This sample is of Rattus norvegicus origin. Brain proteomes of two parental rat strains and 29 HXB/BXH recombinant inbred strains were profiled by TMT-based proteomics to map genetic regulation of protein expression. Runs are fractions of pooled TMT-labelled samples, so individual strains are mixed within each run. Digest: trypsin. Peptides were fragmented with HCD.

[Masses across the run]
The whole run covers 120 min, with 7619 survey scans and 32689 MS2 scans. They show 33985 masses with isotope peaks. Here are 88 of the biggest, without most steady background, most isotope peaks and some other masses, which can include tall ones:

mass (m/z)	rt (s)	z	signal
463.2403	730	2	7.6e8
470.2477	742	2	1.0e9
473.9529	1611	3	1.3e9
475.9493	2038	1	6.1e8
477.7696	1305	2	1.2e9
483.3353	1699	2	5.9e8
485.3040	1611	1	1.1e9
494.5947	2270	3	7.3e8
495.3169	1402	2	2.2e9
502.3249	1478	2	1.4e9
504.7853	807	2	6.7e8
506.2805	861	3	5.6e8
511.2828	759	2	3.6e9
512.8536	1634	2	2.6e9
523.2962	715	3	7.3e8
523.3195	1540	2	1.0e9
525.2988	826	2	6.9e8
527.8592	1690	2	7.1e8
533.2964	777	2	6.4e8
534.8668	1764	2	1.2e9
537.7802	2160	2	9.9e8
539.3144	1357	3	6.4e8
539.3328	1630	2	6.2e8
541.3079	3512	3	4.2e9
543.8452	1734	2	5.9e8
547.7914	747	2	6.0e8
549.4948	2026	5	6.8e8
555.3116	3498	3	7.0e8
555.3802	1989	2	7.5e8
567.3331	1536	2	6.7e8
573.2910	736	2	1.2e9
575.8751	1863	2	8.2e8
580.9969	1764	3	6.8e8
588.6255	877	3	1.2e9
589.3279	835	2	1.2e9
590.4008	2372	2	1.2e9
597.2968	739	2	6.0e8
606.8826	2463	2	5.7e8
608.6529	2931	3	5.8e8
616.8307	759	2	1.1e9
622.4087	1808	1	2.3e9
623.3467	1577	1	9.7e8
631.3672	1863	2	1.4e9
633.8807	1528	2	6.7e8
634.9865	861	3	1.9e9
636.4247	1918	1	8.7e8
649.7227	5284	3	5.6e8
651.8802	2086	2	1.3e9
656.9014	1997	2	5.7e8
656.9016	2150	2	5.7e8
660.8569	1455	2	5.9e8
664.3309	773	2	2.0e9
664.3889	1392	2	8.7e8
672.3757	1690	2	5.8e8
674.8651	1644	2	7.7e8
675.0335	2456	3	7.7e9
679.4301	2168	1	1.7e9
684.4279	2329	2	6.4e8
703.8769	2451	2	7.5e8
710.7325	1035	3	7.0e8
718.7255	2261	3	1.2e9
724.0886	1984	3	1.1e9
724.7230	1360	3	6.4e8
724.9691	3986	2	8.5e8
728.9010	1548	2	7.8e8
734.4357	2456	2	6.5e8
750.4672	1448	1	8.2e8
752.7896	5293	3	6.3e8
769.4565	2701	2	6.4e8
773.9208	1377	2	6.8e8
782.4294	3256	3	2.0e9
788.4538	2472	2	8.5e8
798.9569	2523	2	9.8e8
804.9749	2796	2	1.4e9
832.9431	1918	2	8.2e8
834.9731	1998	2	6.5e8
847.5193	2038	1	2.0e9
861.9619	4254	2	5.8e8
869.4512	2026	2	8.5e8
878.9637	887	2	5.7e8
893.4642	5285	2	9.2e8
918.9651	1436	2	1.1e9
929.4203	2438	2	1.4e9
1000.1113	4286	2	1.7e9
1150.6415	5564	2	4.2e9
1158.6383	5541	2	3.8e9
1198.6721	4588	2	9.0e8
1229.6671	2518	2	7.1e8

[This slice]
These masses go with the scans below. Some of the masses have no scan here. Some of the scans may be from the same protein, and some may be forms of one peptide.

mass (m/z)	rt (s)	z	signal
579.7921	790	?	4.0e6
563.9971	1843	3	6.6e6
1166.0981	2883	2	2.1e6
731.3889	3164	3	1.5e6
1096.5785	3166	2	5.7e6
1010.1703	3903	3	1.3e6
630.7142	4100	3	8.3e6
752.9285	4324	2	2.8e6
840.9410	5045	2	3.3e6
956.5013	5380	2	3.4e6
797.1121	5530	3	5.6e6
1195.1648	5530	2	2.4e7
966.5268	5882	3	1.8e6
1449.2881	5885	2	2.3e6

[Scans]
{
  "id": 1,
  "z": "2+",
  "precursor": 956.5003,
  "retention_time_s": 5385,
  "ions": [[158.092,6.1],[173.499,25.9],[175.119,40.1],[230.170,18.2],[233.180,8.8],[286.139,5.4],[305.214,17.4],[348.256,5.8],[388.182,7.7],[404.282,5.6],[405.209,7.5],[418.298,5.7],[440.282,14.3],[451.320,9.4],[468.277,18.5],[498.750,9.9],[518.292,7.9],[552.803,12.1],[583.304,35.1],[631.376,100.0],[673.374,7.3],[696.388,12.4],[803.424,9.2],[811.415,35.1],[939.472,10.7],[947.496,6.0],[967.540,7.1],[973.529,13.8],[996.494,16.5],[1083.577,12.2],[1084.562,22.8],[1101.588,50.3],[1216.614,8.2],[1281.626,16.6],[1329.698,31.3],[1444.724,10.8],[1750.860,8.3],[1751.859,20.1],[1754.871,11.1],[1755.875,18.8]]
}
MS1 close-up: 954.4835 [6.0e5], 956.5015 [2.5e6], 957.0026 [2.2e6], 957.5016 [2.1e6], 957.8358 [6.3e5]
Likeliest peptide: (tmtpro)-YDLDQGLGDLLTER
Conf.: very strong
Other candidates: -
Interpreted peaks: y1 +R = 175.119; y3 +TE = 405.209; y4 +L = 518.292; y5 +L = 631.376; y7 +GD = 803.424; y9 +GL = 973.529; y10 +Q = 1101.588; y11 +D = 1216.614; y12 +L = 1329.698; y13 +D = 1444.724; b1 +(tmtpro)-Y = 468.277; b2 +D = 583.304; b3 +L = 696.388; b4 +D = 811.415; b5 +Q = 939.472; b6 +G = 996.494; b9 +LGD = 1281.626; y1-NH3 = 158.092; y3-NH3 = 388.182; y10-H2O = 1083.577; y10-NH3 = 1084.562; a1 = 440.282; prec-H2O++ = 947.496; LGD internal = 286.139; cleaved tag = 305.214

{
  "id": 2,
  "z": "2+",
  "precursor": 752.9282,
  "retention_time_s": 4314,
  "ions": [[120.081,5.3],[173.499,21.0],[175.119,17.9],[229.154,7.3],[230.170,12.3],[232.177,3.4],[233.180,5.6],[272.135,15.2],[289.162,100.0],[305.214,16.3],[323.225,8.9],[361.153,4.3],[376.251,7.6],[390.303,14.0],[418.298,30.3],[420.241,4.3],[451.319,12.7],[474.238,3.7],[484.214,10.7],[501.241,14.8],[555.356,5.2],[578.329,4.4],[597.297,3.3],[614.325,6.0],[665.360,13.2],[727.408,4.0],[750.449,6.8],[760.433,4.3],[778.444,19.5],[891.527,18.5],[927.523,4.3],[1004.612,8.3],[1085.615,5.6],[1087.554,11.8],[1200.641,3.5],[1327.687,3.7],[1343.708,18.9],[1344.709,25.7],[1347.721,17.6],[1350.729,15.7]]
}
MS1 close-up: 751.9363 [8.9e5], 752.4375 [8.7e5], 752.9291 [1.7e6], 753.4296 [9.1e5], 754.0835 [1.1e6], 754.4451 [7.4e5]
Likeliest peptide: (tmtpro)-IC(cam)SLILPDNR
Conf.: very strong
Other candidates: -
Interpreted peaks: y1 +R = 175.119; y2 +N = 289.162; y4 +PD = 501.241; y5 +L = 614.325; y6 +I = 727.408; y8 +SL = 927.523; y9 +C(cam) = 1087.554; b1 +(tmtpro)-I = 418.298; b2 +C(cam) = 578.329; b3 +S = 665.360; b4 +L = 778.444; b5 +I = 891.527; b6 +L = 1004.612; y2-NH3 = 272.135; y4-NH3 = 484.214; y5-NH3 = 597.297; b4-H2O = 760.433; a1 = 390.303; a4 = 750.449; C(cam)SL internal = 361.153; C(cam)SLI internal = 474.238; cleaved tag = 305.214

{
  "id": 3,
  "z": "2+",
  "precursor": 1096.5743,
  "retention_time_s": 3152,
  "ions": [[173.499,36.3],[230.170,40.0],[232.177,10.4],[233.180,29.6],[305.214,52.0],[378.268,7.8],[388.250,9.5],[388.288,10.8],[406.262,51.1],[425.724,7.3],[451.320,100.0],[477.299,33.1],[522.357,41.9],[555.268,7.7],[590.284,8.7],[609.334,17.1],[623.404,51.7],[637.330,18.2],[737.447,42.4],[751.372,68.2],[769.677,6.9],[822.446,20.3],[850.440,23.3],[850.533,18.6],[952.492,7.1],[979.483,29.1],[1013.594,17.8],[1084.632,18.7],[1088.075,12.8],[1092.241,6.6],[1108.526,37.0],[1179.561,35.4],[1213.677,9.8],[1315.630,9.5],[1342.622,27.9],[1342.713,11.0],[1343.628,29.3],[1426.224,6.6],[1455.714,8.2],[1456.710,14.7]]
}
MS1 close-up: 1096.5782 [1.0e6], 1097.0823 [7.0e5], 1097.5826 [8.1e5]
Likeliest peptide: (tmtpro)-TAC(cam)NVEEAYINTAK(tmtpro)
Conf.: very strong
Other candidates: -
Interpreted peaks: y1 +K(tmtpro) = 451.320; y2 +A = 522.357; y3 +T = 623.404; y4 +N = 737.447; y5 +I = 850.533; y6 +Y = 1013.594; y7 +A = 1084.632; y8 +E = 1213.677; y9 +E = 1342.713; b1 +(tmtpro)-T = 406.262; b2 +A = 477.299; b3 +C(cam) = 637.330; b4 +N = 751.372; b5 +V = 850.440; b6 +E = 979.483; b7 +E = 1108.526; b8 +A = 1179.561; b9 +Y = 1342.622; b10 +I = 1455.714; a1 = 378.268; a3 = 609.334; a5 = 822.446; prec-NH3++ = 1088.075; cleaved tag = 305.214; b9 13C = 1343.628

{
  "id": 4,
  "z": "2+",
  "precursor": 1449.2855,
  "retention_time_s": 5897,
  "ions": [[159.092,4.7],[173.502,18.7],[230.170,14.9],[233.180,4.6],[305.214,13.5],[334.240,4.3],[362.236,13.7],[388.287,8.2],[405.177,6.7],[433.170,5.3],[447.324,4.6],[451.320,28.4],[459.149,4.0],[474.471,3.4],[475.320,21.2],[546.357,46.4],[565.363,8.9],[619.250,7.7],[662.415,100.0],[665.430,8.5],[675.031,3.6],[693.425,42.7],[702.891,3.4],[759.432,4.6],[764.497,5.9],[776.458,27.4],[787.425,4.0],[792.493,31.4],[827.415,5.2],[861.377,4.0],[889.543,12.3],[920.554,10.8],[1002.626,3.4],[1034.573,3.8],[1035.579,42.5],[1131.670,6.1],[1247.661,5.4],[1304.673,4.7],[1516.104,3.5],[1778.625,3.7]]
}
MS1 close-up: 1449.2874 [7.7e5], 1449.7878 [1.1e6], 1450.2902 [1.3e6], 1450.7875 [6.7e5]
Likeliest peptide: (tmtpro)-GLAFVQDPDGYWIEILNPNK(tmtpro)
Conf.: very strong
Other candidates: -
Interpreted peaks: y1 +K(tmtpro) = 451.320; y2 +N = 565.363; y3 +P = 662.415; y4 +N = 776.458; y5 +L = 889.543; y6 +I = 1002.626; y7 +E = 1131.670; b1 +(tmtpro)-G = 362.236; b2 +L = 475.320; b3 +A = 546.357; b4 +F = 693.425; b5 +V = 792.493; b6 +Q = 920.554; b7 +D = 1035.579; b9 +PD = 1247.661; b10 +G = 1304.673; y4-NH3 = 759.432; a1 = 334.240; a2 = 447.324; a4 = 665.430; a5 = 764.497; PDGY internal = 433.170; PDGYW internal = 619.250; imm(W) = 159.092; cleaved tag = 305.214

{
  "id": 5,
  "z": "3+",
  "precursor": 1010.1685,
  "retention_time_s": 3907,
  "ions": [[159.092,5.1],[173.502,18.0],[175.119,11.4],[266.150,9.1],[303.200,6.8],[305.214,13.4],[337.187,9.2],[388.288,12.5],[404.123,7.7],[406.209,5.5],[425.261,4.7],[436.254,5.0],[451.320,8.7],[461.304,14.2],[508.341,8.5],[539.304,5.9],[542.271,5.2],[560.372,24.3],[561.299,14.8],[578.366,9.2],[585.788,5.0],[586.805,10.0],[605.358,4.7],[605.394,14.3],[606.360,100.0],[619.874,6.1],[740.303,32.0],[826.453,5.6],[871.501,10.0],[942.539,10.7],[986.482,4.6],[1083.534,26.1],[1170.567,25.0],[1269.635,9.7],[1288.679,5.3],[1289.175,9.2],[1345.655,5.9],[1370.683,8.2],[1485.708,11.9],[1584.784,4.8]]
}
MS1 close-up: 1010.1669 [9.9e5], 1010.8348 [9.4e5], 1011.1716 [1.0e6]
Likeliest peptide: (ac)-MK(tmtpro)PPAAC(cam)AGDVVDTVSPC(cam)STVNHLR
Conf.: very strong
Other candidates: -
Interpreted peaks: y1 +R = 175.119; y3 +HL = 425.261; y4 +N = 539.304; y7 +STV = 826.453; y8 +C(cam) = 986.482; y9 +P = 1083.534; y9++ = 542.271; y10 +S = 1170.567; y10++ = 585.788; y11 +V = 1269.635; y12 +T = 1370.683; y13 +D = 1485.708; y14 +V = 1584.784; b2 +(ac)-MK(tmtpro) = 606.360; b5 +PPA = 871.501; b5++ = 436.254; b6 +A = 942.539; b10 = 1345.655; a2 = 578.366; PPA internal = 266.150; PPAA internal = 337.187; C(cam)AGD internal = 404.123; cleaved tag = 305.214

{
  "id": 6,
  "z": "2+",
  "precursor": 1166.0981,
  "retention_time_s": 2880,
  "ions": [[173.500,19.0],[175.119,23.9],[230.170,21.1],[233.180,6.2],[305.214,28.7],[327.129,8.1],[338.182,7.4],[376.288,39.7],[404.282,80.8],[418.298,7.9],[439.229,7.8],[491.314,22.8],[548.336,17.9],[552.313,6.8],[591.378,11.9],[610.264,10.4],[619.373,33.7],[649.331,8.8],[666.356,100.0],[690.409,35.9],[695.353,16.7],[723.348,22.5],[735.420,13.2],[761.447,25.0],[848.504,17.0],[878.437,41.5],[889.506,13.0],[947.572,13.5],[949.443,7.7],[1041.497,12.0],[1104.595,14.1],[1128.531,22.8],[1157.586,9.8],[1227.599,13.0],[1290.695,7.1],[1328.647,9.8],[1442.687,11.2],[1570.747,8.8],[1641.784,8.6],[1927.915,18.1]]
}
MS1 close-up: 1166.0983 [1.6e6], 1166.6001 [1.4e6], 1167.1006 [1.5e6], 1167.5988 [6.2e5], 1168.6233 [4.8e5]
Likeliest peptide: (tmtpro)-VSGAAAQNTVSYPDNLTYR
Conf.: very strong
Other candidates: -
Interpreted peaks: y1 +R = 175.119; y2 +Y = 338.182; y3 +T = 439.229; y4 +L = 552.313; y5 +N = 666.356; y7 +PD = 878.437; y8 +Y = 1041.497; y9 +S = 1128.531; y10 +V = 1227.599; y11 +T = 1328.647; y12 +N = 1442.687; y13 +Q = 1570.747; y14 +A = 1641.784; y18 = 1927.915; b1 +(tmtpro)-V = 404.282; b2 +S = 491.314; b3 +G = 548.336; b4 +A = 619.373; b5 +A = 690.409; b6 +A = 761.447; b7 +Q = 889.506; b9 +NT = 1104.595; b11 +VS = 1290.695; y5-NH3 = 649.331; a1 = 376.288; a4 = 591.378; prec-NH3++ = 1157.586; PDN internal = 327.129; cleaved tag = 305.214

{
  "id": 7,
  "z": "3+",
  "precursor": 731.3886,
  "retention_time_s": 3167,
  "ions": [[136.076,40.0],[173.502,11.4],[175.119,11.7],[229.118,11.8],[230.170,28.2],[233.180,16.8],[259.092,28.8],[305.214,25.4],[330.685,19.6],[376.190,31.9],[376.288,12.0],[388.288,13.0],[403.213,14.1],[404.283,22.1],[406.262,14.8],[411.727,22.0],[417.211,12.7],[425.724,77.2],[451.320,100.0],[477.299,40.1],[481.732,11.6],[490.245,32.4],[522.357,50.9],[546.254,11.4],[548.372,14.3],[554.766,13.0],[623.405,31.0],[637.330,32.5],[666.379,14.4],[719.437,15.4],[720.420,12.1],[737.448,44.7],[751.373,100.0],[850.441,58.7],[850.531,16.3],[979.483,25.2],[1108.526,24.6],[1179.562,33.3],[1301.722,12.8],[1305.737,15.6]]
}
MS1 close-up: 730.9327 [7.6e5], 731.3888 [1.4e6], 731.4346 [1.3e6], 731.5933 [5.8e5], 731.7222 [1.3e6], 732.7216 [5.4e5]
The same neutral mass as scan 3, at another charge and at about the same time. Shared peaks include scan 3's b6, b7, b8, y1, y2, y3, y4 and y5.
Likeliest peptide: (tmtpro)-TAC(cam)NVEEAYINTAK(tmtpro)
Conf.: very strong
Other candidates: -
Interpreted peaks: y1 +K(tmtpro) = 451.320; y2 +A = 522.357; y3 +T = 623.405; y4 +N = 737.448; y5 +I = 850.531; b1 +(tmtpro)-T = 406.262; b2 +A = 477.299; b3 +C(cam) = 637.330; b4 +N = 751.373; b5 +V = 850.441; b6 +E = 979.483; b7 +E = 1108.526; b8 +A = 1179.562; y4-H2O = 719.437; y4-NH3 = 720.420; VE internal = 229.118; EE internal = 259.092; imm(Y) = 136.076; cleaved tag = 305.214

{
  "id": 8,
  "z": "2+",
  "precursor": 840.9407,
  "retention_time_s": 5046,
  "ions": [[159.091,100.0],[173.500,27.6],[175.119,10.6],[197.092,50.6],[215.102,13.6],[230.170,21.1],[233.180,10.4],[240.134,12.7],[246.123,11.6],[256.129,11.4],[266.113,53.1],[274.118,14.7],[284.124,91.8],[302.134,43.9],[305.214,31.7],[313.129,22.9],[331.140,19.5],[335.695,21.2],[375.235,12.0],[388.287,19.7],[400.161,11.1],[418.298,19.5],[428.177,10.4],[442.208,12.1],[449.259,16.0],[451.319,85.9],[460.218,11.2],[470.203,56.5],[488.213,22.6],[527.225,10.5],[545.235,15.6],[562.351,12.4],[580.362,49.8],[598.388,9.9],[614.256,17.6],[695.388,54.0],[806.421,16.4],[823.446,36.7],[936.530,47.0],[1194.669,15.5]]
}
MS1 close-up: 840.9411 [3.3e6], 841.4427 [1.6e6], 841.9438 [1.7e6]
Likeliest peptide: (ac)-ATSWGSILQDEK(tmtpro)
Conf.: very strong
Other candidates: -
Interpreted peaks: y1 +K(tmtpro) = 451.319; y2 +E = 580.362; y3 +D = 695.388; y4 +Q = 823.446; y5 +L = 936.530; b2 +(ac)-AT = 215.102; b3 +S = 302.134; b4 +W = 488.213; b5 +G = 545.235; y2-H2O = 562.351; y4-NH3 = 806.421; b2-H2O = 197.092; b3-H2O = 284.124; b4-H2O = 470.203; b5-H2O = 527.225; b6-H2O = 614.256; a4 = 460.218; SW-CO internal = 246.123; SW internal = 274.118; SWG-H2O internal = 313.129; SWG internal = 331.140; imm(W) = 159.091; cleaved tag = 305.214

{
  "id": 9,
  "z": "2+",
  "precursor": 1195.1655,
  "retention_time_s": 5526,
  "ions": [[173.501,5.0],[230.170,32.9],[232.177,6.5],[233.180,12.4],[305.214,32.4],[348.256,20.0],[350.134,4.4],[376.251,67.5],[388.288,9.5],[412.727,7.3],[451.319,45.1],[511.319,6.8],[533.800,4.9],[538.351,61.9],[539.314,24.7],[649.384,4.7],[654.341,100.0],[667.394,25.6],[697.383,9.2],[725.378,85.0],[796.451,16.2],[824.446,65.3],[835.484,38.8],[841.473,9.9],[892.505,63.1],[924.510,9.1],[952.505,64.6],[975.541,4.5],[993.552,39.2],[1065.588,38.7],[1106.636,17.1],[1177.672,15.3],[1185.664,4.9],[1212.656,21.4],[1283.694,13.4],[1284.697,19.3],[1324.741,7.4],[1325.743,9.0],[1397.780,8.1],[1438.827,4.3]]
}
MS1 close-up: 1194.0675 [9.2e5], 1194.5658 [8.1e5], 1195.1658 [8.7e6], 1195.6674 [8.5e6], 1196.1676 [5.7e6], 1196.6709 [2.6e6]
Likeliest peptide: (tmtpro)-AYDAVQLFALTGPAESK(tmtpro)
Conf.: very strong
Other candidates: -
Interpreted peaks: y1 +K(tmtpro) = 451.319; y2 +S = 538.351; y3 +E = 667.394; y5 +PA = 835.484; y6 +G = 892.505; y7 +T = 993.552; y8 +L = 1106.636; y9 +A = 1177.672; y10 +F = 1324.741; b1 +(tmtpro)-A = 376.251; b2 +Y = 539.314; b3 +D = 654.341; b4 +A = 725.378; b5 +V = 824.446; b6 +Q = 952.505; b7 +L = 1065.588; b8 +F = 1212.656; b9 +A = 1283.694; y3-H2O = 649.384; y7-H2O = 975.541; a1 = 348.256; a2 = 511.319; a4 = 697.383; a5 = 796.451; a6 = 924.510; YDA internal = 350.134; cleaved tag = 305.214; b9 13C = 1284.697; y10 13C = 1325.743

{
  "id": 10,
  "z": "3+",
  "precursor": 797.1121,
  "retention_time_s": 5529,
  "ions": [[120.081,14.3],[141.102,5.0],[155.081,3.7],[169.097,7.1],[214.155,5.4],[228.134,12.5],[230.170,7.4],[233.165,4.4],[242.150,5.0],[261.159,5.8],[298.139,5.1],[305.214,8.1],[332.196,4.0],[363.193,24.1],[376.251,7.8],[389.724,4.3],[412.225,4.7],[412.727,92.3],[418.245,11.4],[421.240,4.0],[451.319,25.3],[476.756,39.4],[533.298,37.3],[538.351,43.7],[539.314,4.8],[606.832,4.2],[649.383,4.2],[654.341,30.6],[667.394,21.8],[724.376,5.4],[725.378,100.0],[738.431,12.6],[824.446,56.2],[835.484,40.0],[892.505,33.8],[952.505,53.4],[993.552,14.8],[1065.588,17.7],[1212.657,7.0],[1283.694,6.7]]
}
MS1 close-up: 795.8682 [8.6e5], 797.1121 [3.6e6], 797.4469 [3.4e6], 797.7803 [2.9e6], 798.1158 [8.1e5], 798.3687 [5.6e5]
The same neutral mass as scan 9, in a different charge state and at about the same time. Shared peaks include that scan's b8, b9, y1, y2, y3, y5, y6 and y7.
Likeliest peptide: (tmtpro)-AYDAVQLFALTGPAESK(tmtpro)
Conf.: very strong
Other candidates: -
Interpreted peaks: y1 +K(tmtpro) = 451.319; y2 +S = 538.351; y3 +E = 667.394; y4 +A = 738.431; y5 +P = 835.484; y5++ = 418.245; y6 +G = 892.505; y7 +T = 993.552; b1 +(tmtpro)-A = 376.251; b2 +Y = 539.314; b3 +D = 654.341; b4 +A = 725.378; b5 +V = 824.446; b6 +Q = 952.505; b7 +L = 1065.588; b8 +F = 1212.657; b9 +A = 1283.694; y3-H2O = 649.383; PA-CO internal = 141.102; GP internal = 155.081; PA internal = 169.097; QL-CO internal = 214.155; VQ internal = 228.134; LF-CO internal = 233.165; QL internal = 242.150; LF internal = 261.159; PAE internal = 298.139; LFA internal = 332.196; imm(F) = 120.081; cleaved tag = 305.214

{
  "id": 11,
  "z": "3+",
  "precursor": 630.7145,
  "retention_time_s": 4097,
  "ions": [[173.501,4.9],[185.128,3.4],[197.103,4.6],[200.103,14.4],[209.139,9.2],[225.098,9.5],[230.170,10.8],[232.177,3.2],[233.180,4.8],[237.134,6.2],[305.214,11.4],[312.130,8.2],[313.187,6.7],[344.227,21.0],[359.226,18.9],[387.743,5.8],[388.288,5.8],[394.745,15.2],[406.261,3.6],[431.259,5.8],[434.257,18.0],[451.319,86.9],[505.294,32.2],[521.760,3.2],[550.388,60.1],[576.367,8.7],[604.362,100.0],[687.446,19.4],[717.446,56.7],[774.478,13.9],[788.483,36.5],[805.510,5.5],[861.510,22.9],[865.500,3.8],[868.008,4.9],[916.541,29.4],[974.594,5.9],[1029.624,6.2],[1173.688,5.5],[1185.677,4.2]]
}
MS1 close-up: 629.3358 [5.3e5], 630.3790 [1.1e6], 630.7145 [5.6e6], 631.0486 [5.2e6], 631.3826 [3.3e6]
Likeliest peptide: (tmtpro)-EAVIAQISSHVK(tmtpro)
Conf.: very strong
Other candidates: -
Interpreted peaks: y1 +K(tmtpro) = 451.319; y2 +V = 550.388; y3 +H = 687.446; y3++ = 344.227; y4 +S = 774.478; y4++ = 387.743; y5 +S = 861.510; y5++ = 431.259; y6 +I = 974.594; y8 +AQ = 1173.688; b1 +(tmtpro)-E = 434.257; b2 +A = 505.294; b3 +V = 604.362; b4 +I = 717.446; b5 +A = 788.483; b6 +Q = 916.541; b7 +I = 1029.624; b9-H2O = 1185.677; a1 = 406.261; a3 = 576.367; IA internal = 185.128; SH-CO internal = 197.103; AQ internal = 200.103; HV-CO internal = 209.139; SH internal = 225.098; HV internal = 237.134; SSH internal = 312.130; IAQ internal = 313.187; cleaved tag = 305.214

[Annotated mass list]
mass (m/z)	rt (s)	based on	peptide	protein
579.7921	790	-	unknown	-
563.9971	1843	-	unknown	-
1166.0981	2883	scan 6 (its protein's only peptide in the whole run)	(tmtpro)-VSGAAAQNTVSYPDNLTYR	Dgat1 (rests on one peptide)
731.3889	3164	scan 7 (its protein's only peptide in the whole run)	(tmtpro)-TAC(cam)NVEEAYINTAK(tmtpro)	Rab2b (rests on one peptide)
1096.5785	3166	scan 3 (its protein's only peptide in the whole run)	(tmtpro)-TAC(cam)NVEEAYINTAK(tmtpro)	Rab2b (rests on one peptide)
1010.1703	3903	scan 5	(ac)-MK(tmtpro)PPAAC(cam)AGDVVDTVSPC(cam)STVNHLR	Thop1
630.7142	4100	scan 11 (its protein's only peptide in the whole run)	(tmtpro)-EAVIAQISSHVK(tmtpro)	Adam10 (rests on one peptide)
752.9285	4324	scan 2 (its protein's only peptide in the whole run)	(tmtpro)-IC(cam)SLILPDNR	Ipo4 (rests on one peptide)
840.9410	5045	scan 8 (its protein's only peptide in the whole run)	(ac)-ATSWGSILQDEK(tmtpro)	Gss (rests on one peptide)
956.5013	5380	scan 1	(tmtpro)-YDLDQGLGDLLTER	Rnf20
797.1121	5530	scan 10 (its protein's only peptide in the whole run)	(tmtpro)-AYDAVQLFALTGPAESK(tmtpro)	Gnaz (rests on one peptide)
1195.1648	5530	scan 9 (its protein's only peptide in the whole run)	(tmtpro)-AYDAVQLFALTGPAESK(tmtpro)	Gnaz (rests on one peptide)
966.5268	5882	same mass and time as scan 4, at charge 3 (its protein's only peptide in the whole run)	(tmtpro)-GLAFVQDPDGYWIEILNPNK(tmtpro)	Glo1 (rests on one peptide)
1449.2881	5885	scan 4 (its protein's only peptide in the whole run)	(tmtpro)-GLAFVQDPDGYWIEILNPNK(tmtpro)	Glo1 (rests on one peptide)